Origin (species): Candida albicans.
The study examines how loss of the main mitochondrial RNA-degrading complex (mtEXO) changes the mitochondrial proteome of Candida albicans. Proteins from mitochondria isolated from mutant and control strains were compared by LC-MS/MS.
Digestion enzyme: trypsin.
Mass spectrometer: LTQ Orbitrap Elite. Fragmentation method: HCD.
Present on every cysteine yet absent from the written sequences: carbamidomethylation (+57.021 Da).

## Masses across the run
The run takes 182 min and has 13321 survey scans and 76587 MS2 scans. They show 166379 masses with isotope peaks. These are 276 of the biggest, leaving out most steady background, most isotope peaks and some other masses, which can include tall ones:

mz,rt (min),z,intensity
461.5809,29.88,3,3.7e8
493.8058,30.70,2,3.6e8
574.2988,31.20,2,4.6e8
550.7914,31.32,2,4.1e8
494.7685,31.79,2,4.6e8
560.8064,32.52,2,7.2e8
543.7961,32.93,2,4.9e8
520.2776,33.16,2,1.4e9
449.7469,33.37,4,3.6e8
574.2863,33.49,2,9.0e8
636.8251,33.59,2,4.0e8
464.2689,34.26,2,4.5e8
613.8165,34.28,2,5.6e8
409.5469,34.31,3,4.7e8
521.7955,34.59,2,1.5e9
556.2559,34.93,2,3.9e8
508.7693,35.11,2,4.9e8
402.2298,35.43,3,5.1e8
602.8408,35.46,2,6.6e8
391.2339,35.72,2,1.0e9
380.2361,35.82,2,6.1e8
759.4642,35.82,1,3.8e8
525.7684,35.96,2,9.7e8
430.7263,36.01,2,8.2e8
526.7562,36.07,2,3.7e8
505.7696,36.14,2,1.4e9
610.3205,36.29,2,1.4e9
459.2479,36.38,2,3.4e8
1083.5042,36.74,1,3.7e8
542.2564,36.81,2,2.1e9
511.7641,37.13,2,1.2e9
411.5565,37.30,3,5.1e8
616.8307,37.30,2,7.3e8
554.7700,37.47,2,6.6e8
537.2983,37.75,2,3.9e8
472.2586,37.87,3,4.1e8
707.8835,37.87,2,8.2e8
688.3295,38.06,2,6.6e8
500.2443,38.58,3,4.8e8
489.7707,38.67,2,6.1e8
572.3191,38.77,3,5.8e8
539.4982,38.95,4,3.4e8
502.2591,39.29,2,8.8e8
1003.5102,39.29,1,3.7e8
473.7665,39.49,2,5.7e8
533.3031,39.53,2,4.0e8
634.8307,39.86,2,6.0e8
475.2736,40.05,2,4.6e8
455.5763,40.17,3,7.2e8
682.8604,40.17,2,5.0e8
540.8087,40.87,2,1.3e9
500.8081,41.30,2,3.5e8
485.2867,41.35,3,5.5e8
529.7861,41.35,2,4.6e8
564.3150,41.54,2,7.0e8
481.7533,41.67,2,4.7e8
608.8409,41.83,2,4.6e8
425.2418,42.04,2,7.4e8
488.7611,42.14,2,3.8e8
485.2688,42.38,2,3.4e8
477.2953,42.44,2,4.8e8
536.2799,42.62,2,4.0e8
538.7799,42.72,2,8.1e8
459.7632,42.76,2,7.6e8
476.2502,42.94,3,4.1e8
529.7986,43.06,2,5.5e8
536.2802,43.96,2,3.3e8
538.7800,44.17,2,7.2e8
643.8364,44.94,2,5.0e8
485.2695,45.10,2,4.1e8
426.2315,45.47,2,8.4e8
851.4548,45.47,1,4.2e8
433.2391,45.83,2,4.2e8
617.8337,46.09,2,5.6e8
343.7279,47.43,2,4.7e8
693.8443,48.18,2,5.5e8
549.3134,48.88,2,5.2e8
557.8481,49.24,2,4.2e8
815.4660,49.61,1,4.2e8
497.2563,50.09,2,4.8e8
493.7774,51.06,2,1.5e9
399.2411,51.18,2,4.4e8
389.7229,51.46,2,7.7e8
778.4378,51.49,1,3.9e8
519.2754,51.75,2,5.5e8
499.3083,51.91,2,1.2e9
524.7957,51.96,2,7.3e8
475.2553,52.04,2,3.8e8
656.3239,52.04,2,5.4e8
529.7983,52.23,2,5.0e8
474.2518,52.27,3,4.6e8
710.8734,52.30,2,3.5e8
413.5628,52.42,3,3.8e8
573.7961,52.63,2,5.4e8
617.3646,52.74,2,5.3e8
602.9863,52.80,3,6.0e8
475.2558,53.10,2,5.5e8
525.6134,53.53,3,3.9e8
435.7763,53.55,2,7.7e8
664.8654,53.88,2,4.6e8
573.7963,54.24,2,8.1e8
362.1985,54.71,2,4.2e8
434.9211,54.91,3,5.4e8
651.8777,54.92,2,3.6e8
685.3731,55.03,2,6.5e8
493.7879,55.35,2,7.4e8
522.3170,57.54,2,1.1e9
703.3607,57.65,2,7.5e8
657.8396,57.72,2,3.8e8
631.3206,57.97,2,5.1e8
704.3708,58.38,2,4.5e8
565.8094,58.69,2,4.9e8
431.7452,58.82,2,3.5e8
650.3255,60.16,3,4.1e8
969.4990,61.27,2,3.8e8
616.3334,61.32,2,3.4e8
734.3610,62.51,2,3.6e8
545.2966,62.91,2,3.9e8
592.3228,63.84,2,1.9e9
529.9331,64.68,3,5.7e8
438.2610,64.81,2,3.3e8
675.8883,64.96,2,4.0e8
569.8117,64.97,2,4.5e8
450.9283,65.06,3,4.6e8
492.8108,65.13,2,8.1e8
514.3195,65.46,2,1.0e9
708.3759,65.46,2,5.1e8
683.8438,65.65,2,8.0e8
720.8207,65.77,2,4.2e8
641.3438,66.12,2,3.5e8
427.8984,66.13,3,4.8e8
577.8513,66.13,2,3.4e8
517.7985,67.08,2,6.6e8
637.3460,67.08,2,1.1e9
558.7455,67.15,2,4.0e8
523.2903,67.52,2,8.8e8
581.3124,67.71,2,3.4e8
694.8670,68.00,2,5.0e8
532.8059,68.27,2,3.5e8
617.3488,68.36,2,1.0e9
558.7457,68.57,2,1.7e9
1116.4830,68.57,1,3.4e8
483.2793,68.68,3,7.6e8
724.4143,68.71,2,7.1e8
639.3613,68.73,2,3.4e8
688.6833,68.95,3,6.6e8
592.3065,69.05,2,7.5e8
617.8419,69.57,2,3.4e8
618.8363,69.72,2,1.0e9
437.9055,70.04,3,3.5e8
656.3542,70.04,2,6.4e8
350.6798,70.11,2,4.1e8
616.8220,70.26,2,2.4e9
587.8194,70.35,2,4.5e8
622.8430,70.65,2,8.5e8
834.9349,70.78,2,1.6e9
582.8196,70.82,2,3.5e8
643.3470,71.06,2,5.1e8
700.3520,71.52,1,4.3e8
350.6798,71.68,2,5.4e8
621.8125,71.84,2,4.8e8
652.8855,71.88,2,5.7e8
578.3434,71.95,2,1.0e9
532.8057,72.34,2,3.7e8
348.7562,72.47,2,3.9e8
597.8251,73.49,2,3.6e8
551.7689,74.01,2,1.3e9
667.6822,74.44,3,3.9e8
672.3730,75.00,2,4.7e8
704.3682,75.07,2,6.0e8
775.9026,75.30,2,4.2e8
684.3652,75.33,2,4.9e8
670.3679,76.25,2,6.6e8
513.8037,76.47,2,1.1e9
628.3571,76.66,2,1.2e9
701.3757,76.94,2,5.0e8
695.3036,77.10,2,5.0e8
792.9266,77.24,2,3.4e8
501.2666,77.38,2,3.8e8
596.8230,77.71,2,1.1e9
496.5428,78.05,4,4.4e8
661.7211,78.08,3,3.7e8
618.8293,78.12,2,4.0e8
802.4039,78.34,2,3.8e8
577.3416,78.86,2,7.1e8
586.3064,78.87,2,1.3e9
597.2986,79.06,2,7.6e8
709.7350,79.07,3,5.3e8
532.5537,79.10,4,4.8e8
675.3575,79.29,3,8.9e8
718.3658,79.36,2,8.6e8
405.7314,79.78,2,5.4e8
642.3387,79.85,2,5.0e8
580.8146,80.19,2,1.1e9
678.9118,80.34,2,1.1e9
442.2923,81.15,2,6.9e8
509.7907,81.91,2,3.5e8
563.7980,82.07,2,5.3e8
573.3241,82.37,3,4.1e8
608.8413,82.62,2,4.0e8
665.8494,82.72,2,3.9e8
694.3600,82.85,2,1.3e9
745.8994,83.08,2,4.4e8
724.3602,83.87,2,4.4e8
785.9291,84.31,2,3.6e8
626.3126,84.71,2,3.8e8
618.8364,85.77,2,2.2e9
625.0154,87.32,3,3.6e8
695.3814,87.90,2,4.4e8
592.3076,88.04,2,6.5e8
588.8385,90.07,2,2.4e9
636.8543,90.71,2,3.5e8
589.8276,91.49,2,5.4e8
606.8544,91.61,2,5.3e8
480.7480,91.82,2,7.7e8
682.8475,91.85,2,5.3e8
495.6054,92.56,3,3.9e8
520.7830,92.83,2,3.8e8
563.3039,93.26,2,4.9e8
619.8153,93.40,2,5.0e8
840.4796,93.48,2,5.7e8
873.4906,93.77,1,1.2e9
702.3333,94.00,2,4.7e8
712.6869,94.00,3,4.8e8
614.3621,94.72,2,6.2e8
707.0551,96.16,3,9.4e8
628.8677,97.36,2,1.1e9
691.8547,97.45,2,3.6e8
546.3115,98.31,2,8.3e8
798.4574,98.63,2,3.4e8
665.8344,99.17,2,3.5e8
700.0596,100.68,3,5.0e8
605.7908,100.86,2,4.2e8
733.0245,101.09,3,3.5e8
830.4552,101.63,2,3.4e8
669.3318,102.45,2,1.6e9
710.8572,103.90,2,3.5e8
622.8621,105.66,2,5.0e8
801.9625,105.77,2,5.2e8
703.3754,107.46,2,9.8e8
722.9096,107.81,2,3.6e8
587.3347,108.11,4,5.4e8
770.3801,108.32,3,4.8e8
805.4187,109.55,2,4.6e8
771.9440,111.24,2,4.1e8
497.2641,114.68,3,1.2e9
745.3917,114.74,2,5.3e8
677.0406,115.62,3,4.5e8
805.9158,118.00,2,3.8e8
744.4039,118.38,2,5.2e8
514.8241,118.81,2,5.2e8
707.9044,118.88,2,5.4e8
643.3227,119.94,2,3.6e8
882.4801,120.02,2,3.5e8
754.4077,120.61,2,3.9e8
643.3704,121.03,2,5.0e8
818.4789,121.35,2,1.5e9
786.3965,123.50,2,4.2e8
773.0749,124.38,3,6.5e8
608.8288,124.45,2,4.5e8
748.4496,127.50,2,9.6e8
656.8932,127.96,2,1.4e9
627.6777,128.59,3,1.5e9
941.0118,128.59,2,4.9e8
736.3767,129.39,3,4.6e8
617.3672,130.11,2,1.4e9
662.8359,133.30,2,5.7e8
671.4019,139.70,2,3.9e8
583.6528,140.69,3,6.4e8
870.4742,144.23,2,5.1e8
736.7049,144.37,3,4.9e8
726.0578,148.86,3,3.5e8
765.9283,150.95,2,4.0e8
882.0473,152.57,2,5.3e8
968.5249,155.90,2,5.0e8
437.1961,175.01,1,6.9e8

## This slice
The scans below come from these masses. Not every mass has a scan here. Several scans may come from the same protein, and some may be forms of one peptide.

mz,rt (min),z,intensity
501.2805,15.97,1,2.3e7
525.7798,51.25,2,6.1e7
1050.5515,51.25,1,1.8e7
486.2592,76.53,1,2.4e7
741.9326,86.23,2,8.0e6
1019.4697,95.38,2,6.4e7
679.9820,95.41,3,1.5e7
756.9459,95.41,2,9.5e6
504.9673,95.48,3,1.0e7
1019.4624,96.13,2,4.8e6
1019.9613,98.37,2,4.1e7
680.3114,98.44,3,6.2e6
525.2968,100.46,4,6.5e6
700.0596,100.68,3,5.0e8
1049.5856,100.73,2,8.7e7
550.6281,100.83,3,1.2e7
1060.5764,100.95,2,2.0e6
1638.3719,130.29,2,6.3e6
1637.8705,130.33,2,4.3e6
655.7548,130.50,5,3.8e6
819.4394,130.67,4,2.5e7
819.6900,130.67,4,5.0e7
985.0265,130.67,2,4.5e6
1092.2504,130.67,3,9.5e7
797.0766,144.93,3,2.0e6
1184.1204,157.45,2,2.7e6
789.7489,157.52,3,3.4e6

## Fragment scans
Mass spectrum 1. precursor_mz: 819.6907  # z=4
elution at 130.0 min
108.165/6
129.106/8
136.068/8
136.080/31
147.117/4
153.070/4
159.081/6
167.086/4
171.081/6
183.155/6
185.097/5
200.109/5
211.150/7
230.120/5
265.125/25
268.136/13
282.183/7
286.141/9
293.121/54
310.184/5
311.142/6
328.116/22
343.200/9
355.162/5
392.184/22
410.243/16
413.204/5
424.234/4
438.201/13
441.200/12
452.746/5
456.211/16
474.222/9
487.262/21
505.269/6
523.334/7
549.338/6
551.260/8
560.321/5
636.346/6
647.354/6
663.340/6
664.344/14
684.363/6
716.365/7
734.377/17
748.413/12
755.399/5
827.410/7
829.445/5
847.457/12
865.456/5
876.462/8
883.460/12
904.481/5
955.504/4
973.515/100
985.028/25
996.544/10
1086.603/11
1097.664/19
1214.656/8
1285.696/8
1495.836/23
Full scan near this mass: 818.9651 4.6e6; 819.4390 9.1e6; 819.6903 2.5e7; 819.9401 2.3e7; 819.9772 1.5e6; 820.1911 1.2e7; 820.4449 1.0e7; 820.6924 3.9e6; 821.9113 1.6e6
Possible peptides:
  YEVLSAAIGTSTLPSTSTPLAQIPGATSHLYK at M+1 (firm)
From: Cytochrome b-c1 complex subunit 2, mitochondrial (QCR2, P83782)
Fragment matches:
  560.321 y(4)
  647.354 y(5)
  876.462 y(8)
  973.515 y(9)
  487.262 y(9)^2
  1086.603 y(10)
  1214.656 y(11)
  1285.696 y(12)
  1495.836 y(14)
  985.028 y(19)^2
  392.184 b(3)
  505.269 b(4)
  663.340 b(6)
  734.377 b(7)
  847.457 b(8)
  904.481 b(9)
  955.504 y(9)-18
  716.365 b(7)-18
  829.445 b(8)-18
  282.183 PLA internal
  286.141 PST internal
  343.200 LSAA internal
  410.243 PLAQ internal
  474.222 PSTST internal
  551.260 PGATSH internal
  664.344 b(6) M+1

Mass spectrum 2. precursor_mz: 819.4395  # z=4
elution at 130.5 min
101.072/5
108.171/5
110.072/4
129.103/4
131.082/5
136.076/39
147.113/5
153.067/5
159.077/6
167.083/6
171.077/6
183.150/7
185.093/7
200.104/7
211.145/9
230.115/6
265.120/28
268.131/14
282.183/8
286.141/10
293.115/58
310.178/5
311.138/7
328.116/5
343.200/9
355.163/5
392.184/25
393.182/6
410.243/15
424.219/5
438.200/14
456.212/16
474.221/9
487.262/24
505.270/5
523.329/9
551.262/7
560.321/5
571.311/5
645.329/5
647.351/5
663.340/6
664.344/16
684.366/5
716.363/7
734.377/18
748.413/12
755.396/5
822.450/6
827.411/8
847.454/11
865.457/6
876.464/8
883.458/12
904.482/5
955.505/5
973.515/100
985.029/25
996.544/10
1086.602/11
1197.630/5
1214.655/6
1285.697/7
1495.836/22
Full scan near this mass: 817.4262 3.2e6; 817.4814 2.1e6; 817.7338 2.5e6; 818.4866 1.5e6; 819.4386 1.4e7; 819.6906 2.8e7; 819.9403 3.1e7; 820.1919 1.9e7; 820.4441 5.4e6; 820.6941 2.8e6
Possible peptides:
  YEVLSAAIGTSTLPSTSTPLAQIPGATSHLYK (firm)
From: Cytochrome b-c1 complex subunit 2, mitochondrial (QCR2, P83782)
Fragment matches:
  147.113 y(1)
  310.178 y(2)
  560.321 y(4)
  647.351 y(5)
  876.464 y(8)
  973.515 y(9)
  487.262 y(9)^2
  1086.602 y(10)
  1214.655 y(11)
  1285.697 y(12)
  1495.836 y(14)
  985.029 y(19)^2
  293.115 b(2)
  392.184 b(3)
  505.270 b(4)
  663.340 b(6)
  734.377 b(7)
  847.454 b(8)
  904.482 b(9)
  129.103 y(1)-18
  955.505 y(9)-18
  1197.630 y(11)-17
  645.329 b(6)-18
  716.363 b(7)-18
  265.120 a(2)
  131.082 SA-28 internal
  159.077 SA internal
  167.083 PS-18 internal
  183.150 LP-28 internal
  185.093 PS internal
  200.104 AQ internal
  211.145 LP internal
  230.115 SAA internal
  268.131 PST-18 internal
  282.183 PLA internal
  286.141 PST internal
  343.200 LSAA internal
  410.243 PLAQ internal
  474.221 PSTST internal
  523.329 PLAQI internal
  551.262 PGATSH internal
  101.072 imm. Q
  110.072 imm. H
  136.076 imm. Y

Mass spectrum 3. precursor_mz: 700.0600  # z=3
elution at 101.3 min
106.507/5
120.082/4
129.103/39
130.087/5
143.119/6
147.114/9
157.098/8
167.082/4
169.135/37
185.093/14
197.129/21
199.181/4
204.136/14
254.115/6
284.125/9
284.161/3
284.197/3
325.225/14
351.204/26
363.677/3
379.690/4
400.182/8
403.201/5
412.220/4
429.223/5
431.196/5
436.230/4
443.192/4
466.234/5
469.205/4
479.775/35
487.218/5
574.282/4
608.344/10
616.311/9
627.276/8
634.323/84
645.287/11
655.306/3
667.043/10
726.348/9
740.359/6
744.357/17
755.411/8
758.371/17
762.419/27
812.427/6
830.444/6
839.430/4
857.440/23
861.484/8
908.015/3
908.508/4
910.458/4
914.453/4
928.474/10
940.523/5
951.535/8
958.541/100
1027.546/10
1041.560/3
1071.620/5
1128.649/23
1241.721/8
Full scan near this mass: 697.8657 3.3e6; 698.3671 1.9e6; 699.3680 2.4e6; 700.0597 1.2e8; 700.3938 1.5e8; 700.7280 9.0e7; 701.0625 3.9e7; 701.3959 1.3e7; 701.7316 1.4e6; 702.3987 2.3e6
Possible peptides:
  VPSSGASSALIGIPVKPADFGK (firm)
From: Cytochrome b-c1 complex subunit 2, mitochondrial (QCR2, P83782)
Fragment matches:
  147.114 y(1)
  204.136 y(2)
  351.204 y(3)
  466.234 y(4)
  634.323 y(6)
  762.419 y(7)
  861.484 y(8)
  958.541 y(9)
  479.775 y(9)^2
  1071.620 y(10)
  1128.649 y(11)
  1241.721 y(12)
  908.015 y(19)^2
  951.535 y(20)^2
  197.129 b(2)
  284.161 b(3)
  744.357 b(9)
  857.440 b(10)
  1027.546 b(12)
  129.103 y(1)-18
  130.087 y(1)-17
  616.311 y(6)-18
  940.523 y(9)-18
  655.306 b(8)-18
  726.348 b(9)-18
  839.430 b(10)-18
  169.135 a(2)
  157.098 PS-28 internal
  167.082 PS-18 internal
  185.093 PS internal
  284.125 PAD internal
  284.197 LIG internal
  325.225 PVK internal
  400.182 PSSGA internal
  412.220 KPAD internal
  431.196 PADF internal
  487.218 PSSGAS internal
  608.344 PVKPAD internal
  120.082 imm. F

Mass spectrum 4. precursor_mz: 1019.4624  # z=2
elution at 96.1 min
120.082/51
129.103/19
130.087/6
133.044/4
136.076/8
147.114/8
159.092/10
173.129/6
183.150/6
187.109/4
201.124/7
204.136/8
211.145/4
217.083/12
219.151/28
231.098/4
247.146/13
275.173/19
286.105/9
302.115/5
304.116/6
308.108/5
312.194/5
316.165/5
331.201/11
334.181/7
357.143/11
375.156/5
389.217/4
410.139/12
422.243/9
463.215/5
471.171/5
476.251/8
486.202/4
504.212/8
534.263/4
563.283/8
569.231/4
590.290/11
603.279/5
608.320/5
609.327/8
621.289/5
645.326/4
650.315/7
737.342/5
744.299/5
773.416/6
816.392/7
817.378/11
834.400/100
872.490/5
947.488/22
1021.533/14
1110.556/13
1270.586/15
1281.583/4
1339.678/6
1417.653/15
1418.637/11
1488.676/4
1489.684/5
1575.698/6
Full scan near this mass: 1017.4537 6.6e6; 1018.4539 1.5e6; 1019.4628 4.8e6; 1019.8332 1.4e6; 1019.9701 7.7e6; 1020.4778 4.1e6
Possible peptides:
  FVSESAFCYLPSSSSNGAK (good)
From: Cytochrome b-c1 complex subunit 2, mitochondrial (QCR2, P83782)
Fragment matches:
  147.114 y(1)
  275.173 y(3)
  389.217 y(4)
  476.251 y(5)
  563.283 y(6)
  650.315 y(7)
  737.342 y(8)
  834.400 y(9)
  947.488 y(10)
  1110.556 y(11)
  1270.586 y(12)
  1417.653 y(13)
  1488.676 y(14)
  247.146 b(2)
  334.181 b(3)
  621.289 b(6)
  129.103 y(1)-18
  130.087 y(1)-17
  201.124 y(2)-17
  816.392 y(9)-18
  817.378 y(9)-17
  316.165 b(3)-18
  603.279 b(6)-18
  219.151 a(2)
  183.150 LP-28 internal
  187.109 VS internal
  211.145 LP internal
  217.083 SE internal
  286.105 SES-18 internal
  304.116 SES internal
  308.108 FC internal
  375.156 SESA internal
  471.171 FCY internal
  120.082 imm. F
  133.044 imm. C(cam)
  136.076 imm. Y
  1489.684 y(14) M+1

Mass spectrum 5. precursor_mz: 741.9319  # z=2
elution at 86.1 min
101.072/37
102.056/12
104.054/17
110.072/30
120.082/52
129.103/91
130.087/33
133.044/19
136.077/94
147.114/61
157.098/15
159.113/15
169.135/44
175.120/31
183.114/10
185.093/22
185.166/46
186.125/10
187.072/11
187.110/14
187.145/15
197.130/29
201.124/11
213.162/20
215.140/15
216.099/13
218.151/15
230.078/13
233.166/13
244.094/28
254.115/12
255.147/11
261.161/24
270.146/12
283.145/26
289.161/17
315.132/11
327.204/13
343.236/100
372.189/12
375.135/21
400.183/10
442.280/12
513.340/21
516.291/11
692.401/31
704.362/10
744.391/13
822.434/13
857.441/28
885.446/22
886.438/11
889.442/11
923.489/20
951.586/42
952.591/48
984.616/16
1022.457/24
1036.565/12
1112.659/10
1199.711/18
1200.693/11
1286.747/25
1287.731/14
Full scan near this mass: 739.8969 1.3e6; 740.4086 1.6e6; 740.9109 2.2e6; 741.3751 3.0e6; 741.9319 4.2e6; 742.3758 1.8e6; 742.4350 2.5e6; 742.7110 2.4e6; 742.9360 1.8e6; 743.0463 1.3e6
Relative to scan 3, the neutral mass is about 615.31 Da lighter. Shared peaks include that scan's b(2), b(10) and y(1). Shifted by that mass: that scan's y(9) to 343.236 (y(3) here), y(11) to 513.340 (y(5) here).
Possible peptides:
  VPSSGASSALIGIPVK (firm)
From: Cytochrome b-c1 complex subunit 2, mitochondrial (QCR2, P83782)
Fragment matches:
  147.114 y(1)
  343.236 y(3)
  513.340 y(5)
  984.616 y(10)
  1199.711 y(13)
  1286.747 y(14)
  692.401 y(15)^2
  197.130 b(2)
  857.441 b(10)
  129.103 y(1)-18
  130.087 y(1)-17
  169.135 a(2)
  216.099 SGA internal
  400.183 PSSGA internal

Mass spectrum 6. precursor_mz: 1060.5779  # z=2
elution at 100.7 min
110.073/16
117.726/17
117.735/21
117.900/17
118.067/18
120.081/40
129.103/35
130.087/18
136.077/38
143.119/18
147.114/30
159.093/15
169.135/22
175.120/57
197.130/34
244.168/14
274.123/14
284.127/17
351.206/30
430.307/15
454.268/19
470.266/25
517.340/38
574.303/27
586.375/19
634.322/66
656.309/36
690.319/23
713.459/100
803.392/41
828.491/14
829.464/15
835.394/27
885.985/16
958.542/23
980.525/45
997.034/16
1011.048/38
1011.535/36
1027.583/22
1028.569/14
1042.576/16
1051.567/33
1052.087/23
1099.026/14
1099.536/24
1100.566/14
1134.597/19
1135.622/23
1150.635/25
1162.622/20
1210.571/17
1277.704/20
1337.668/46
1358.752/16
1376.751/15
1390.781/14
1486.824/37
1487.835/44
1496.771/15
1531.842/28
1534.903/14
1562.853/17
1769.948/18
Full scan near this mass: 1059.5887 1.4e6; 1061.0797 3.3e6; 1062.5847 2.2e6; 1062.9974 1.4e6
Possible peptides: none found

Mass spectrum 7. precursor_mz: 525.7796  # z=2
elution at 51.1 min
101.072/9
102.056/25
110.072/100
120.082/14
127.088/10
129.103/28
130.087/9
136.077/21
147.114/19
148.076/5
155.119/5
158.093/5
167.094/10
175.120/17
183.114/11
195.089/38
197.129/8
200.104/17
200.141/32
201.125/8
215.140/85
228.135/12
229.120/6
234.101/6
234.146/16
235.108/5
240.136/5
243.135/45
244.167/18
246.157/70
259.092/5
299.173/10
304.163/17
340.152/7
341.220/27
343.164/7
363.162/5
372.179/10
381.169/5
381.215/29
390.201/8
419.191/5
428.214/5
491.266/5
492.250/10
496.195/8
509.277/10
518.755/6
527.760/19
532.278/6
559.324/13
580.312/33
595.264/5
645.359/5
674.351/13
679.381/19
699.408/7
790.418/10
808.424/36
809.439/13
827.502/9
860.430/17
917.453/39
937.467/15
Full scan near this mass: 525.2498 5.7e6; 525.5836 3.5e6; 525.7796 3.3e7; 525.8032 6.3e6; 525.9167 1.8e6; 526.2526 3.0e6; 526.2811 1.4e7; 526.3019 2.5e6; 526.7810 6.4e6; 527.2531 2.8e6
Possible peptides:
  LEEVAQFSK (firm)
From: Cytochrome b-c1 complex subunit 2, mitochondrial (QCR2, P83782)
Fragment matches:
  147.114 y(1)
  234.146 y(2)
  381.215 y(3)
  509.277 y(4)
  580.312 y(5)
  679.381 y(6)
  808.424 y(7)
  937.467 y(8)
  243.135 b(2)
  372.179 b(3)
  129.103 y(1)-18
  130.087 y(1)-17
  491.266 y(4)-18
  492.250 y(4)-17
  790.418 y(7)-18
  215.140 a(2)
  299.173 VAQ internal
  428.214 EVAQ internal
  101.072 imm. Q
  102.056 imm. E
  120.082 imm. F

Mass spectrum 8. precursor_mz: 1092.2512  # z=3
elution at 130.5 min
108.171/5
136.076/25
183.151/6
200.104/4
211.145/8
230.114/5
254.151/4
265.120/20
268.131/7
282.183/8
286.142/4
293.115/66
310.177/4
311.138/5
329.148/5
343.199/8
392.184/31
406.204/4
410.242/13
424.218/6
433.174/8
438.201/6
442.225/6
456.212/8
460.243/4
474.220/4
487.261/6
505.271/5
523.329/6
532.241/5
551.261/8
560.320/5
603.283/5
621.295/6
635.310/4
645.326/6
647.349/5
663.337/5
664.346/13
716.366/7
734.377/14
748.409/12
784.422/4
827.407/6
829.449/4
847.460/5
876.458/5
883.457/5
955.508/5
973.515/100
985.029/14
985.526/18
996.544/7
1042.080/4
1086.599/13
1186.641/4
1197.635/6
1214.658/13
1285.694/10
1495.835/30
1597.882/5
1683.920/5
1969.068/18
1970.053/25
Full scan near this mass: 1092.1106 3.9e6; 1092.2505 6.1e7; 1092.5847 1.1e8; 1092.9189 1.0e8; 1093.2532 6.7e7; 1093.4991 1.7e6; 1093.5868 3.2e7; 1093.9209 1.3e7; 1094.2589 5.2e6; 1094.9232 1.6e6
The same neutral mass as scan 2, at another charge and at about the same time. Recurring here: scan 2's y(8), y(9), y(9)^2, y(10), y(11), y(12), y(14) and y(19)^2.
Possible peptides:
  YEVLSAAIGTSTLPSTSTPLAQIPGATSHLYK (firm)
From: Cytochrome b-c1 complex subunit 2, mitochondrial (QCR2, P83782)
Fragment matches:
  310.177 y(2)
  560.320 y(4)
  647.349 y(5)
  748.409 y(6)
  876.458 y(8)
  973.515 y(9)
  487.261 y(9)^2
  1086.599 y(10)
  1214.658 y(11)
  1285.694 y(12)
  1495.835 y(14)
  1683.920 y(16)
  985.029 y(19)^2
  293.115 b(2)
  392.184 b(3)
  505.271 b(4)
  663.337 b(6)
  734.377 b(7)
  847.460 b(8)
  955.508 y(9)-18
  1197.635 y(11)-17
  645.326 b(6)-18
  716.366 b(7)-18
  829.449 b(8)-18
  265.120 a(2)
  183.151 LP-28 internal
  200.104 AQ internal
  211.145 LP internal
  230.114 SAA internal
  268.131 PST-18 internal
  282.183 PLA internal
  286.142 PST internal
  343.199 LSAA internal
  410.242 PLAQ internal
  474.220 PSTST internal
  523.329 PLAQI internal
  551.261 PGATSH internal
  136.076 imm. Y
  985.526 y(19)^2 M+1

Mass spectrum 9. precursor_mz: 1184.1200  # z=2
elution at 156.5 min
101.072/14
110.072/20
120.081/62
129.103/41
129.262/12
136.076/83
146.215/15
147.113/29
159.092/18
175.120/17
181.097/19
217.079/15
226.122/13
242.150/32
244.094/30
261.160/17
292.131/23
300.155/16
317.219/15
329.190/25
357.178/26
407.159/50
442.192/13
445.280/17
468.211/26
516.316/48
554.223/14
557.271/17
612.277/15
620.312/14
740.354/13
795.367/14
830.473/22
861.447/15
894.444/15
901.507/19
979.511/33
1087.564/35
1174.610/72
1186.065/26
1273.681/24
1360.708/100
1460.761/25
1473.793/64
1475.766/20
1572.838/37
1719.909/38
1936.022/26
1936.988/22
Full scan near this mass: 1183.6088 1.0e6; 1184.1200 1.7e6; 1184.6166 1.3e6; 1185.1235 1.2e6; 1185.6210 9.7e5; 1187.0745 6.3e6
Possible peptides:
  YQDAGLFVISVSGEASQVAQGIK (firm)
From: Cytochrome b-c1 complex subunit 2, mitochondrial (QCR2, P83782)
Fragment matches:
  147.113 y(1)
  317.219 y(3)
  445.280 y(4)
  516.316 y(5)
  830.473 y(8)
  901.507 y(9)
  1087.564 y(11)
  1174.610 y(12)
  1273.681 y(13)
  1360.708 y(14)
  1473.793 y(15)
  1572.838 y(16)
  1719.909 y(17)
  292.131 b(2)
  407.159 b(3)
  795.367 b(7)
  894.444 b(8)
  129.103 y(1)-18
  242.150 AGL internal
  244.094 QD internal
  261.160 LF internal
  357.178 DAGL internal
  101.072 imm. Q
  120.081 imm. F
  136.076 imm. Y

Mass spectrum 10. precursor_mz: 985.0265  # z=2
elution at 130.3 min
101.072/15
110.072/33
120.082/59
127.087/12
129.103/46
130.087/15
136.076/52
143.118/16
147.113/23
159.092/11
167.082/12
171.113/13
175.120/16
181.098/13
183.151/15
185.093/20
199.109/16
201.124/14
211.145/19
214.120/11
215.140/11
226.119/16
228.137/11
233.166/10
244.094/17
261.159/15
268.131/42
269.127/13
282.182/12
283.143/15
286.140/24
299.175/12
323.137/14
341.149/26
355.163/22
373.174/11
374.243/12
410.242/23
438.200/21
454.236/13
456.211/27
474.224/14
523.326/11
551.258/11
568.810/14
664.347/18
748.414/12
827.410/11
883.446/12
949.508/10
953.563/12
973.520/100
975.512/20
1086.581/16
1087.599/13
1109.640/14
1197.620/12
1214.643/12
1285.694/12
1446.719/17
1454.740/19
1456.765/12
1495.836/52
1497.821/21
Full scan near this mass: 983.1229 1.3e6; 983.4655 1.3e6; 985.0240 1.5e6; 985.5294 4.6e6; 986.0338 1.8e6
Compared with scan 2, the neutral mass is about 1305.69 Da lighter. The two peak together, so the shorter may have broken off the longer in the ion source. Shared peaks include that scan's y(1), y(9), y(10), y(11), y(12) and y(14).
Possible peptides:
  PSTSTPLAQIPGATSHLYK (firm)
From: Cytochrome b-c1 complex subunit 2, mitochondrial (QCR2, P83782)
Fragment matches:
  147.113 y(1)
  973.520 y(9)
  1086.581 y(10)
  1214.643 y(11)
  1285.694 y(12)
  1495.836 y(14)
  748.414 y(14)^2
  185.093 b(2)
  286.140 b(3)
  373.174 b(4)
  474.224 b(5)
  883.446 b(9)
  129.103 y(1)-18
  130.087 y(1)-17
  1197.620 y(11)-17
  167.082 b(2)-18
  268.131 b(3)-18
  355.163 b(4)-18
  456.211 b(5)-18
  171.113 TP-28 internal
  181.098 TP-18 internal
  183.151 PL-28 internal
  199.109 TP internal
  211.145 PL internal
  226.119 PGA internal
  282.182 PLA internal
  410.242 PLAQ internal
  523.326 PLAQI internal
  551.258 PGATSH internal
  101.072 imm. Q
  110.072 imm. H
  136.076 imm. Y

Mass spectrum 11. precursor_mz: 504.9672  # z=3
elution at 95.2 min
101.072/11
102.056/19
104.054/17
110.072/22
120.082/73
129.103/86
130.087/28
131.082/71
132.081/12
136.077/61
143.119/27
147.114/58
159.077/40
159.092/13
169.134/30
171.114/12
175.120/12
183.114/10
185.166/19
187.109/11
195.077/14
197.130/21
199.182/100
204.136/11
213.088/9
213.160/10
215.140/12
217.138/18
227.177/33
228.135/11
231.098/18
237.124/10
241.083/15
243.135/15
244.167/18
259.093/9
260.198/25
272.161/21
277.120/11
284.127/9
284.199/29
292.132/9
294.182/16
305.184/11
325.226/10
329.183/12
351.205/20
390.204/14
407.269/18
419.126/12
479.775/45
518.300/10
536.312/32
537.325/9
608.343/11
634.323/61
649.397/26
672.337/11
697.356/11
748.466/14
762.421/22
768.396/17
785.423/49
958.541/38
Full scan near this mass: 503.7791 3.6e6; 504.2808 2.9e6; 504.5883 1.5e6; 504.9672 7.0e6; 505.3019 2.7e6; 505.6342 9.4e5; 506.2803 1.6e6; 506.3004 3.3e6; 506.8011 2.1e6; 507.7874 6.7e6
Compared with scan 3, the neutral mass is about 585.28 Da lighter. Recurring here: scan 3's y(1), y(2), y(3), y(6), y(7), y(9) and y(9)^2. Shifted by that mass: that scan's b(9) to 159.077 (b(2) here), b(10) to 272.161 (b(3) here).
Possible peptides:
  SALIGIPVKPADFGK (firm)
From: Cytochrome b-c1 complex subunit 2, mitochondrial (QCR2, P83782)
Fragment matches:
  147.114 y(1)
  204.136 y(2)
  351.205 y(3)
  634.323 y(6)
  762.421 y(7)
  958.541 y(9)
  479.775 y(9)^2
  536.312 y(10)^2
  159.077 b(2)
  272.161 b(3)
  129.103 y(1)-18
  130.087 y(1)-17
  187.109 y(2)-17
  131.082 a(2)
  244.167 a(3)
  284.127 PAD internal
  284.199 LIG internal
  325.226 PVK internal
  608.343 PVKPAD internal
  120.082 imm. F

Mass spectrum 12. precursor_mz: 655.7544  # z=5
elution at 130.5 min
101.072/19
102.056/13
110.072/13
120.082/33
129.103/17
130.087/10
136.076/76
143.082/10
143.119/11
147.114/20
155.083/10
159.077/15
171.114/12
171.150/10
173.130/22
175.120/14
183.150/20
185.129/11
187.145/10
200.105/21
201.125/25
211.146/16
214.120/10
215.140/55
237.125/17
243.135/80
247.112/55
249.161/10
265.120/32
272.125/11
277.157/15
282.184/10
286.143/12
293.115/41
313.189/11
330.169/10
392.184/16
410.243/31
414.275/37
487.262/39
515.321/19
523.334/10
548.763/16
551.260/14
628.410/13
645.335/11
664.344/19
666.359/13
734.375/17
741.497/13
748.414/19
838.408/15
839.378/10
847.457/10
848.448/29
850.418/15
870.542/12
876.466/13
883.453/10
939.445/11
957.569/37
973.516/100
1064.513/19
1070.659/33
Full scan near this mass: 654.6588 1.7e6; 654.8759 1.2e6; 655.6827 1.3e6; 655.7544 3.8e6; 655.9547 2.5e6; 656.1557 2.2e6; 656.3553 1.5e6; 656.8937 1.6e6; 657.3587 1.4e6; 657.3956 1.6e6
The same neutral mass as scan 8, at another charge and at about the same time. The peaks in common include scan 8's b(2), b(3), b(7), b(8), y(8), y(9) and y(9)^2.
Possible peptides:
  YEVLSAAIGTSTLPSTSTPLAQIPGATSHLYK (good)
From: Cytochrome b-c1 complex subunit 2, mitochondrial (QCR2, P83782)
Fragment matches:
  147.114 y(1)
  876.466 y(8)
  973.516 y(9)
  487.262 y(9)^2
  293.115 b(2)
  392.184 b(3)
  734.375 b(7)
  847.457 b(8)
  129.103 y(1)-18
  130.087 y(1)-17
  265.120 a(2)
  282.184 PLA internal
  286.143 PST internal
  313.189 LAQ internal
  410.243 PLAQ internal
  551.260 PGATSH internal
  101.072 imm. Q
  102.056 imm. E
  110.072 imm. H
  136.076 imm. Y

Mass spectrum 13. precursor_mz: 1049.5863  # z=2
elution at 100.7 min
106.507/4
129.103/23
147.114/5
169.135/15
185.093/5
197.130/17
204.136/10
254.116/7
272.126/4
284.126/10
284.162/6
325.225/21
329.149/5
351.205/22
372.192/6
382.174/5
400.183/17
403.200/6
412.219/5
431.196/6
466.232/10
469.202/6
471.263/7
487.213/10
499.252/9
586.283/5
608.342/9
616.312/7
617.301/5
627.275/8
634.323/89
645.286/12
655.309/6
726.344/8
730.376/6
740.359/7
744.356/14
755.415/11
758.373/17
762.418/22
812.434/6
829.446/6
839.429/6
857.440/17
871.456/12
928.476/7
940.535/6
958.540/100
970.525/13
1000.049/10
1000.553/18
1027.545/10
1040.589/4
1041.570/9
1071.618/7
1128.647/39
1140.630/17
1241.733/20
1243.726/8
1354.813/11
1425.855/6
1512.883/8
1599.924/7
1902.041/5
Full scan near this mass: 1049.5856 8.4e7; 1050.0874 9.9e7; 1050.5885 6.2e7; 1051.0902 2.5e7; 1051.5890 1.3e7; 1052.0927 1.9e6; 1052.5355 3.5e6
Same neutral mass as scan 3, in a different charge state. Recurring here: that scan's y(3), y(4), y(6), y(7), y(9), y(10), y(11) and y(12).
Possible peptides:
  VPSSGASSALIGIPVKPADFGK (firm)
From: Cytochrome b-c1 complex subunit 2, mitochondrial (QCR2, P83782)
Fragment matches:
  147.114 y(1)
  204.136 y(2)
  351.205 y(3)
  466.232 y(4)
  634.323 y(6)
  762.418 y(7)
  958.540 y(9)
  1071.618 y(10)
  1128.647 y(11)
  1241.733 y(12)
  1354.813 y(13)
  1425.855 y(14)
  1512.883 y(15)
  1599.924 y(16)
  1902.041 y(20)
  1000.049 y(21)^2
  197.130 b(2)
  284.162 b(3)
  499.252 b(6)
  586.283 b(7)
  744.356 b(9)
  857.440 b(10)
  970.525 b(11)
  1027.545 b(12)
  1140.630 b(13)
  129.103 y(1)-18
  616.312 y(6)-18
  617.301 y(6)-17
  940.535 y(9)-18
  655.309 b(8)-18
  726.344 b(9)-18
  839.429 b(10)-18
  169.135 a(2)
  829.446 a(10)
  1040.589 prec-18^2
  185.093 PS internal
  254.116 PSS-18 internal
  272.126 PSS internal
  284.126 PAD internal
  325.225 PVK internal
  329.149 PSSG internal
  400.183 PSSGA internal
  412.219 KPAD internal
  431.196 PADF internal
  608.342 PVKPAD internal
  1000.553 y(21)^2 M+1

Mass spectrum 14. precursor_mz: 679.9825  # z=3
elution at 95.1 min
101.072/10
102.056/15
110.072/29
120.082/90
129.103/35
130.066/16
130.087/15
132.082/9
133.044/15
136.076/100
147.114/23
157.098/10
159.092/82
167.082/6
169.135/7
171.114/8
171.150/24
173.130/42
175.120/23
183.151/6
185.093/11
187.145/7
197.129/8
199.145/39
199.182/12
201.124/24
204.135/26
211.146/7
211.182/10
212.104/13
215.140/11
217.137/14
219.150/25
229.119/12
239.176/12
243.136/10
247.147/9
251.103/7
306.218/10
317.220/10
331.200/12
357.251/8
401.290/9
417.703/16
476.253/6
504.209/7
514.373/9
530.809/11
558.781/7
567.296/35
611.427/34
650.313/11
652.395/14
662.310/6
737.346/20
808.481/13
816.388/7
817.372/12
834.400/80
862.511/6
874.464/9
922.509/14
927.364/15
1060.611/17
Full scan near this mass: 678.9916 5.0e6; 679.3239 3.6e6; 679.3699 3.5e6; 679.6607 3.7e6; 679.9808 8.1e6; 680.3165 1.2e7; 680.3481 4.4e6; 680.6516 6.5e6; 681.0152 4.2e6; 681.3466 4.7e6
The same neutral mass as scan 4, at another charge. Shared peaks include that scan's b(2), y(1), y(5), y(7), y(8) and y(9).
Possible peptides:
  FVSESAFCYLPSSSSNGAK (good)
From: Cytochrome b-c1 complex subunit 2, mitochondrial (QCR2, P83782)
Fragment matches:
  147.114 y(1)
  476.253 y(5)
  650.313 y(7)
  737.346 y(8)
  834.400 y(9)
  417.703 y(9)^2
  247.147 b(2)
  129.103 y(1)-18
  130.087 y(1)-17
  201.124 y(2)-17
  816.388 y(9)-18
  817.372 y(9)-17
  219.150 a(2)
  102.056 imm. E
  120.082 imm. F
  133.044 imm. C(cam)
  136.076 imm. Y

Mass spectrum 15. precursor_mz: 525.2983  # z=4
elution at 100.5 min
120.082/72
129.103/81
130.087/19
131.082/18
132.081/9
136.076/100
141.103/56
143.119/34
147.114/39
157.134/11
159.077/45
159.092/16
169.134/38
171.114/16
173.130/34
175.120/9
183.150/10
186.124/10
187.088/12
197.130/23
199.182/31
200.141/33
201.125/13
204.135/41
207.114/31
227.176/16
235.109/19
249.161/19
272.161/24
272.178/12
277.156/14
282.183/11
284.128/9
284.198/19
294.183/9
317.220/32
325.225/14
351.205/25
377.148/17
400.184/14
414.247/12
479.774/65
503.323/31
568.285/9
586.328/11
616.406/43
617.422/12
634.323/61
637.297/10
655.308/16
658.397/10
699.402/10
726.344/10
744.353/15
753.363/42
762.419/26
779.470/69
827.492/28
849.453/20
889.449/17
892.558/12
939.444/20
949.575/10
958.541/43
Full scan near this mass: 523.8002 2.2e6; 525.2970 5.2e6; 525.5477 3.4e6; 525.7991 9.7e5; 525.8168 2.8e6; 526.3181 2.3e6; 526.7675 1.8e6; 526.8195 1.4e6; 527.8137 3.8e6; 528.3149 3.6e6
The same neutral mass as scan 3, at another charge. Recurring here: scan 3's b(9), y(1), y(2), y(3), y(6), y(7), y(9) and y(9)^2.
Possible peptides:
  VPSSGASSALIGIPVKPADFGK (good)
From: Cytochrome b-c1 complex subunit 2, mitochondrial (QCR2, P83782)
Fragment matches:
  147.114 y(1)
  204.135 y(2)
  351.205 y(3)
  634.323 y(6)
  762.419 y(7)
  958.541 y(9)
  479.774 y(9)^2
  197.130 b(2)
  744.353 b(9)
  129.103 y(1)-18
  130.087 y(1)-17
  186.124 y(2)-18
  655.308 b(8)-18
  726.344 b(9)-18
  169.134 a(2)
  284.128 PAD internal
  284.198 LIG internal
  325.225 PVK internal
  400.184 PSSGA internal
  120.082 imm. F
Likely interfering peptide: TGLYLSVLGK [z=2] - b(2) 159.077, b(3) 272.161, y(3) 317.220, y(5) 503.323, y(6) 616.406, y(7) 779.470, y(8) 892.558, y(9) 949.575

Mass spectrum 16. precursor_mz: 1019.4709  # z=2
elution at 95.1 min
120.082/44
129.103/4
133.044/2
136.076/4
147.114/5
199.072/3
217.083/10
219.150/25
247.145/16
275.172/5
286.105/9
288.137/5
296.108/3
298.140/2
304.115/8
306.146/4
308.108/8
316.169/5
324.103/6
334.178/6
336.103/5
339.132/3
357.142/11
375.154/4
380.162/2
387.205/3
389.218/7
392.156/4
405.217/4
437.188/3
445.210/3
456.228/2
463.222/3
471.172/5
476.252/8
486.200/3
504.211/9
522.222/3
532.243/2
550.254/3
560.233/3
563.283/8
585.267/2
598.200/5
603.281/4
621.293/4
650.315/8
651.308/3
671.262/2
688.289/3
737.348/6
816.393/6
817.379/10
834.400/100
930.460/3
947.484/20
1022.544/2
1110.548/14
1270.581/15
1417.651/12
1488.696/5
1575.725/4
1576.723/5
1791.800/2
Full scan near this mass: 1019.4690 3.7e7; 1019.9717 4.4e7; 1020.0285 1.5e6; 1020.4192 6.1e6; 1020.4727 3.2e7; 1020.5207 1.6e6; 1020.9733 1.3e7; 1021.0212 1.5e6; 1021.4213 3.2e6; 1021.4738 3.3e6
The same neutral mass as scan 14, in a different charge state and at about the same time. Recurring here: that scan's b(2), y(1), y(5), y(7), y(8) and y(9).
Possible peptides:
  FVSESAFCYLPSSSSNGAK (firm)
From: Cytochrome b-c1 complex subunit 2, mitochondrial (QCR2, P83782)
Fragment matches:
  147.114 y(1)
  275.172 y(3)
  389.218 y(4)
  476.252 y(5)
  563.283 y(6)
  650.315 y(7)
  737.348 y(8)
  834.400 y(9)
  947.484 y(10)
  1110.548 y(11)
  1270.581 y(12)
  1417.651 y(13)
  1488.696 y(14)
  1575.725 y(15)
  1791.800 y(17)
  247.145 b(2)
  334.178 b(3)
  463.222 b(4)
  550.254 b(5)
  621.293 b(6)
  129.103 y(1)-18
  816.393 y(9)-18
  817.379 y(9)-17
  930.460 y(10)-17
  316.169 b(3)-18
  445.210 b(4)-18
  532.243 b(5)-18
  603.281 b(6)-18
  219.150 a(2)
  199.072 SE-18 internal
  217.083 SE internal
  286.105 SES-18 internal
  288.137 SAF-18 internal
  296.108 CY-28 internal
  304.115 SES internal
  306.146 SAF internal
  308.108 FC internal
  324.103 CY internal
  375.154 SESA internal
  437.188 CYL internal
  471.172 FCY internal
  560.233 PSSSSN internal
  120.082 imm. F
  133.044 imm. C(cam)
  136.076 imm. Y
  1576.723 y(15) M+1

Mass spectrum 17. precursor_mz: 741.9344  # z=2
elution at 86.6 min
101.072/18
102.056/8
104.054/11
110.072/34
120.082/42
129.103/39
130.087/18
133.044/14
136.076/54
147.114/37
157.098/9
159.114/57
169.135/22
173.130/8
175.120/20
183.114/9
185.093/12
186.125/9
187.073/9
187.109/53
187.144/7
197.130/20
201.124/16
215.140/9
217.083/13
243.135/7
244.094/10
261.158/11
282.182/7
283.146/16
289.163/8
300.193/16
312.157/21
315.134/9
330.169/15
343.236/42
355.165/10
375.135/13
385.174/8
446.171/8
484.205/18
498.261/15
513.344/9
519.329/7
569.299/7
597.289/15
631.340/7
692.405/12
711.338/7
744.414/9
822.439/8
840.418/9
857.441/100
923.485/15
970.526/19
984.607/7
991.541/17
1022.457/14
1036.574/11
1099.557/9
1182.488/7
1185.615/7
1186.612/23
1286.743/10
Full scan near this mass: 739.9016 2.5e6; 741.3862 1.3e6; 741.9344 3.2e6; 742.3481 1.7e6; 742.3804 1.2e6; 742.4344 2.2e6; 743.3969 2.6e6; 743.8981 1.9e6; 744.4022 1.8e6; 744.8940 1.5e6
The same precursor as scan 5. Shared peaks include that scan's b(2), b(10), y(1), y(3), y(5), y(10), y(14) and y(15)^2.
Possible peptides:
  VPSSGASSALIGIPVK (fair)
From: Cytochrome b-c1 complex subunit 2, mitochondrial (QCR2, P83782), if the peptide is right
Fragment matches:
  147.114 y(1)
  343.236 y(3)
  513.344 y(5)
  984.607 y(10)
  1286.743 y(14)
  692.405 y(15)^2
  197.130 b(2)
  857.441 b(10)
  970.526 b(11)
  129.103 y(1)-18
  130.087 y(1)-17
  519.329 y(11)-18^2
  169.135 a(2)

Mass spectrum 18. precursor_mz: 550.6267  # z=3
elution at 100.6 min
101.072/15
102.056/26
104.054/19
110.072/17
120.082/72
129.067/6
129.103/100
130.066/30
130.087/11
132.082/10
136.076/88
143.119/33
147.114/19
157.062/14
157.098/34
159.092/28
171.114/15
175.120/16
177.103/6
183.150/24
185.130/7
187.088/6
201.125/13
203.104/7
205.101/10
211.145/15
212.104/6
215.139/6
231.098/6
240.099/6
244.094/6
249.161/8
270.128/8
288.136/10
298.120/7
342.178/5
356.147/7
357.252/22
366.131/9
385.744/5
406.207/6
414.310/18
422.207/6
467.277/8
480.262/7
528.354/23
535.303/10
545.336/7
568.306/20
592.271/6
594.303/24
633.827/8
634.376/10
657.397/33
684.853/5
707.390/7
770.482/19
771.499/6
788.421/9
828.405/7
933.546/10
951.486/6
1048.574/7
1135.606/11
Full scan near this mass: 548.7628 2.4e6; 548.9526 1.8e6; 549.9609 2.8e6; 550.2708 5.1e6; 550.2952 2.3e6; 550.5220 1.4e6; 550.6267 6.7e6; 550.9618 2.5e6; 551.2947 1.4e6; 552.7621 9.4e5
Possible peptides:
  GLGNPLFYNESTPIK (firm)
From: Cytochrome b-c1 complex subunit 2, mitochondrial (QCR2, P83782)
Fragment matches:
  147.114 y(1)
  357.252 y(3)
  545.336 y(5)
  788.421 y(7)
  951.486 y(8)
  171.114 b(2)
  342.178 b(4)
  129.103 y(1)-18
  130.087 y(1)-17
  422.207 b(5)-17
  143.119 a(2)
  102.056 imm. E
  120.082 imm. F
  136.076 imm. Y

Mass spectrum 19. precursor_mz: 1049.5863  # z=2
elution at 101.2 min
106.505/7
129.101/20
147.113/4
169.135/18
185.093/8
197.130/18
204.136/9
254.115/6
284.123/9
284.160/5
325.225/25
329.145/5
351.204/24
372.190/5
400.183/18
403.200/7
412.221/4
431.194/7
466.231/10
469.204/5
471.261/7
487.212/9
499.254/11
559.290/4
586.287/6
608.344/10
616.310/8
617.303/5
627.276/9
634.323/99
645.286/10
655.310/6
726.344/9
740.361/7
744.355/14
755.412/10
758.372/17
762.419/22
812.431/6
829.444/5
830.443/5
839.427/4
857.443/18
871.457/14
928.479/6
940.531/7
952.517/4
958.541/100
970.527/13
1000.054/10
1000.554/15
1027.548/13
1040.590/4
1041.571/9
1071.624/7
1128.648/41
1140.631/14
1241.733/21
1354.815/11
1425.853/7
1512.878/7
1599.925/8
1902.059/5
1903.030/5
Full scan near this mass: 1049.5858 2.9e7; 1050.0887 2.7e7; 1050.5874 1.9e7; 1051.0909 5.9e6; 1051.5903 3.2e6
The same precursor as scan 13. Shared peaks include scan 13's y(11), y(12), y(13), y(14), y(15), y(16), y(20) and y(21)^2.
Possible peptides:
  VPSSGASSALIGIPVKPADFGK (firm)
From: Cytochrome b-c1 complex subunit 2, mitochondrial (QCR2, P83782)
Fragment matches:
  147.113 y(1)
  204.136 y(2)
  351.204 y(3)
  466.231 y(4)
  634.323 y(6)
  762.419 y(7)
  958.541 y(9)
  1071.624 y(10)
  1128.648 y(11)
  1241.733 y(12)
  1354.815 y(13)
  1425.853 y(14)
  1512.878 y(15)
  1599.925 y(16)
  1902.059 y(20)
  1000.054 y(21)^2
  197.130 b(2)
  284.160 b(3)
  499.254 b(6)
  586.287 b(7)
  744.355 b(9)
  857.443 b(10)
  970.527 b(11)
  1027.548 b(12)
  1140.631 b(13)
  616.310 y(6)-18
  940.531 y(9)-18
  655.310 b(8)-18
  726.344 b(9)-18
  839.427 b(10)-18
  952.517 b(11)-18
  169.135 a(2)
  471.261 a(6)
  829.444 a(10)
  1040.590 prec-18^2
  185.093 PS internal
  284.123 PAD internal
  325.225 PVK internal
  329.145 PSSG internal
  400.183 PSSGA internal
  412.221 KPAD internal
  431.194 PADF internal
  608.344 PVKPAD internal
  1000.554 y(21)^2 M+1

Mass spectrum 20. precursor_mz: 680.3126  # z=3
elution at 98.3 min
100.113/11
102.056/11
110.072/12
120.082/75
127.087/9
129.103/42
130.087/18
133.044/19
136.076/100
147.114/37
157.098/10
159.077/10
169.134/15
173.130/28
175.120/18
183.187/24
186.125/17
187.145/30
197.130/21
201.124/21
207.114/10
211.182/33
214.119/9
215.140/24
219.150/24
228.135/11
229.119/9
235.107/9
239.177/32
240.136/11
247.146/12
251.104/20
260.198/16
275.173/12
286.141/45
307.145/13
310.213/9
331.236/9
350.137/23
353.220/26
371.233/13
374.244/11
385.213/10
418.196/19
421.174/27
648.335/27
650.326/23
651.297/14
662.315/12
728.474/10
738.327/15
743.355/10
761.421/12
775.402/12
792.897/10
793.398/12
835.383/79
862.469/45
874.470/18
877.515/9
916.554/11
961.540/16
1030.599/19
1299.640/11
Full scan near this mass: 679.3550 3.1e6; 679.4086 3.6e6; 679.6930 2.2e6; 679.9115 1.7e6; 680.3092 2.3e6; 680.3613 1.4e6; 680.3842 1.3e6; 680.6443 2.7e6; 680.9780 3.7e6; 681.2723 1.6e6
Relative to scan 16, the neutral mass is about 0.99 Da heavier. The peaks in common include scan 16's b(2), y(1) and y(3). Shifted by that mass: scan 16's y(7) to 651.297, y(8) to 738.327, y(9) to 835.383.
Possible peptides:
  FVSESAFCYLPSSSSN[+0.9840]GAK (good)
From: Cytochrome b-c1 complex subunit 2, mitochondrial (QCR2, P83782)
Fragment matches:
  147.114 y(1)
  275.173 y(3)
  651.297 y(7)
  738.327 y(8)
  835.383 y(9)
  418.196 y(9)^2
  247.146 b(2)
  129.103 y(1)-18
  130.087 y(1)-17
  201.124 y(2)-17
  219.150 a(2)
  102.056 imm. E
  120.082 imm. F
  133.044 imm. C(cam)
  136.076 imm. Y

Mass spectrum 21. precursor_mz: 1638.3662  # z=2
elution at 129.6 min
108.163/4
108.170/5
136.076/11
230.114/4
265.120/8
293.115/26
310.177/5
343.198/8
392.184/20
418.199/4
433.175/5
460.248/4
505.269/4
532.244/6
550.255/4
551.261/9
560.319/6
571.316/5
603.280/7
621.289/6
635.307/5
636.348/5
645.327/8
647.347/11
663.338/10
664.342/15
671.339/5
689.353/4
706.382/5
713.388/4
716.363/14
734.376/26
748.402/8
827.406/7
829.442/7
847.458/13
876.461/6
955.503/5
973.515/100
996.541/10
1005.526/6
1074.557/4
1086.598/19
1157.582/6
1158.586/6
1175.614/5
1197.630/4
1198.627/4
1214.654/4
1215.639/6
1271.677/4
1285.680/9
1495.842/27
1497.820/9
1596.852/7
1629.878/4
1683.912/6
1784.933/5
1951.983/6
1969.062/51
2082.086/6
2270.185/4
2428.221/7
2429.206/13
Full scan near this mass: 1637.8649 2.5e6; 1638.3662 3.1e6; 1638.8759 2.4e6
Possible peptides:
  YEVLSAAIGTSTLPSTSTPLAQIPGATSHLYK at M+1 (firm)
From: Cytochrome b-c1 complex subunit 2, mitochondrial (QCR2, P83782)
Fragment matches:
  310.177 y(2)
  560.319 y(4)
  647.347 y(5)
  748.402 y(6)
  876.461 y(8)
  973.515 y(9)
  1086.598 y(10)
  1214.654 y(11)
  1285.680 y(12)
  1495.842 y(14)
  1596.852 y(15)
  1683.912 y(16)
  1784.933 y(17)
  1969.062 y(19)
  2270.185 y(22)
  293.115 b(2)
  392.184 b(3)
  505.269 b(4)
  663.338 b(6)
  734.376 b(7)
  847.458 b(8)
  1005.526 b(10)
  955.503 y(9)-18
  1197.630 y(11)-17
  1951.983 y(19)-17
  645.327 b(6)-18
  716.363 b(7)-18
  829.442 b(8)-18
  1074.557 b(11)-18
  1175.614 b(12)-18
  265.120 a(2)
  706.382 a(7)
  230.114 SAA internal
  343.198 LSAA internal
  551.261 PGATSH internal
  136.076 imm. Y
  664.342 b(6) M+1
  1198.627 y(11)-17 M+1

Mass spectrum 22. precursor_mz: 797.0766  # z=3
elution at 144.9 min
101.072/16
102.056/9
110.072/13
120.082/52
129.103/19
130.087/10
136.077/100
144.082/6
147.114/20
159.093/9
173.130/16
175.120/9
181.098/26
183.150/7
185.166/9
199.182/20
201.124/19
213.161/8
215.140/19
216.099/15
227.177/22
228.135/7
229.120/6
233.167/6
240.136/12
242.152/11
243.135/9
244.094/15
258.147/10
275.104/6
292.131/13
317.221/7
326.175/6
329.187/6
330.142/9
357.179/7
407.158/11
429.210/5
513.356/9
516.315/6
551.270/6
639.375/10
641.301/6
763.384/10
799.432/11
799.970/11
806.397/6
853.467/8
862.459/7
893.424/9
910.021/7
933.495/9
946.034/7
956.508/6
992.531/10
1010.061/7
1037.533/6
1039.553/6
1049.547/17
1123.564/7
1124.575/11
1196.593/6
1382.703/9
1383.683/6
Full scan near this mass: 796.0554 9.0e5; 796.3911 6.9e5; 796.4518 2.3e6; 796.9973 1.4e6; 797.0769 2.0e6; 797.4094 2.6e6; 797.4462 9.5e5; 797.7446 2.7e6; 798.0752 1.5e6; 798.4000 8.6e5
Possible peptides:
  YQDAGLFVISVSGEASQVAQGIK with a sodium ion in place of a proton (+21.982 Da); the site is not settled (tentative)
From: Cytochrome b-c1 complex subunit 2, mitochondrial (QCR2, P83782), if the peptide is right
Fragment matches:
  147.114 y(1)
  317.221 y(3)
  516.315 y(5)
  1196.593 y(12)
  1382.703 y(14)
  956.508 y(19)^2
  1049.547 y(21)^2
  292.131 b(2)
  407.158 b(3)
  129.103 y(1)-18
  130.087 y(1)-17
  862.459 y(17)-18^2
  275.104 b(2)-17
  242.152 AGL internal
  244.094 DAG internal
  357.179 DAGL internal
  101.072 imm. Q
  120.082 imm. F
  136.077 imm. Y

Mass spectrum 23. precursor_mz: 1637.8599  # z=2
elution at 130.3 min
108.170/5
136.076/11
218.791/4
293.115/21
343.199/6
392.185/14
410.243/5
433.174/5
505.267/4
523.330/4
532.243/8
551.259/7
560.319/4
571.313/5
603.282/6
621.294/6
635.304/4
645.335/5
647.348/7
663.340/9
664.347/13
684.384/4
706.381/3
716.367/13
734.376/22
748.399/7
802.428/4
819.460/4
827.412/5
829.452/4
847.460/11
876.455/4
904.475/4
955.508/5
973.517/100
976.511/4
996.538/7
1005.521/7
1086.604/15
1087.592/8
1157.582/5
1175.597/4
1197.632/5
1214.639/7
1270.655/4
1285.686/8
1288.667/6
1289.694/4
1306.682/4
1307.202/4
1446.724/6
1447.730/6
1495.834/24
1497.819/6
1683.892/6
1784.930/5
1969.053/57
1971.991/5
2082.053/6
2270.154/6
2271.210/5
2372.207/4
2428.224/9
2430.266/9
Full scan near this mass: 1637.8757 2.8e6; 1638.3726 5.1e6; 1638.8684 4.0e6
The same neutral mass as scan 2, at another charge and at about the same time. Shared peaks include that scan's y(4), y(5), y(8), y(9), y(10), y(11), y(12) and y(14).
Possible peptides:
  YEVLSAAIGTSTLPSTSTPLAQIPGATSHLYK (good)
From: Cytochrome b-c1 complex subunit 2, mitochondrial (QCR2, P83782)
Fragment matches:
  560.319 y(4)
  647.348 y(5)
  748.399 y(6)
  876.455 y(8)
  973.517 y(9)
  1086.604 y(10)
  1214.639 y(11)
  1285.686 y(12)
  1495.834 y(14)
  1683.892 y(16)
  1784.930 y(17)
  1969.053 y(19)
  2428.224 y(24)
  293.115 b(2)
  392.185 b(3)
  505.267 b(4)
  663.340 b(6)
  734.376 b(7)
  847.460 b(8)
  904.475 b(9)
  1005.521 b(10)
  1306.682 b(13)
  955.508 y(9)-18
  1197.632 y(11)-17
  976.511 y(19)-17^2
  645.335 b(6)-18
  716.367 b(7)-18
  829.452 b(8)-18
  1175.597 b(12)-18
  1288.667 b(13)-18
  1971.991 b(20)-18
  706.381 a(7)
  819.460 a(8)
  343.199 LSAA internal
  410.243 PLAQ internal
  551.259 PGATSH internal
  136.076 imm. Y

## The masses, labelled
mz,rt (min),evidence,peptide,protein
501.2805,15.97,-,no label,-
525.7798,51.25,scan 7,LEEVAQFSK,QCR2
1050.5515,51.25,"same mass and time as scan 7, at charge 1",LEEVAQFSK,QCR2
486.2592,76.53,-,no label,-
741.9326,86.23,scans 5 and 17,VPSSGASSALIGIPVK,QCR2
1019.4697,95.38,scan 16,FVSESAFCYLPSSSSNGAK,QCR2
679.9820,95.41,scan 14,FVSESAFCYLPSSSSNGAK,QCR2
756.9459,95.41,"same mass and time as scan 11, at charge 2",SALIGIPVKPADFGK,QCR2
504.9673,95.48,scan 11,SALIGIPVKPADFGK,QCR2
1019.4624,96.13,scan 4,FVSESAFCYLPSSSSNGAK,QCR2
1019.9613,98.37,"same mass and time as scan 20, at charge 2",FVSESAFCYLPSSSSN[+0.9840]GAK,QCR2
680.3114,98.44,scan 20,FVSESAFCYLPSSSSN[+0.9840]GAK,QCR2
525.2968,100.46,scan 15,VPSSGASSALIGIPVKPADFGK,QCR2
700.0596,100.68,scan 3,VPSSGASSALIGIPVKPADFGK,QCR2
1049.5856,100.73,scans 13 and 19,VPSSGASSALIGIPVKPADFGK,QCR2
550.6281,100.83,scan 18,GLGNPLFYNESTPIK,QCR2
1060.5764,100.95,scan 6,no label,-
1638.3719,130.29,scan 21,YEVLSAAIGTSTLPSTSTPLAQIPGATSHLYK at M+1,QCR2
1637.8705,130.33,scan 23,YEVLSAAIGTSTLPSTSTPLAQIPGATSHLYK,QCR2
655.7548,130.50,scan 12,YEVLSAAIGTSTLPSTSTPLAQIPGATSHLYK,QCR2
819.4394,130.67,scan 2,YEVLSAAIGTSTLPSTSTPLAQIPGATSHLYK,QCR2
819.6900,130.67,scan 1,YEVLSAAIGTSTLPSTSTPLAQIPGATSHLYK at M+1,QCR2
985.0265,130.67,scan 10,PSTSTPLAQIPGATSHLYK,QCR2
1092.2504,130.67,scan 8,YEVLSAAIGTSTLPSTSTPLAQIPGATSHLYK,QCR2
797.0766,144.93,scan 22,YQDAGLFVISVSGEASQVAQGIK with a sodium ion in place of a proton (+21.982 Da) (unlocalised) (only a guess),"QCR2, if the peptide is right"
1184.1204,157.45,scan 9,YQDAGLFVISVSGEASQVAQGIK,QCR2
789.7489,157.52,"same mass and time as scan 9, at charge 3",YQDAGLFVISVSGEASQVAQGIK,QCR2

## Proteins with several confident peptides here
- Scans 1, 2, 3, 4, 5, 7, 8, 9, 10, 11, 12, 13, 14, 15, 16, 18, 19, 20, 21 and 23: 9 peptides of Cytochrome b-c1 complex subunit 2, mitochondrial (QCR2, P83782). These scans cover residues 154-177, 200-218 and 232-308 of its 374 residues. Scans 17 and 22 may belong here too.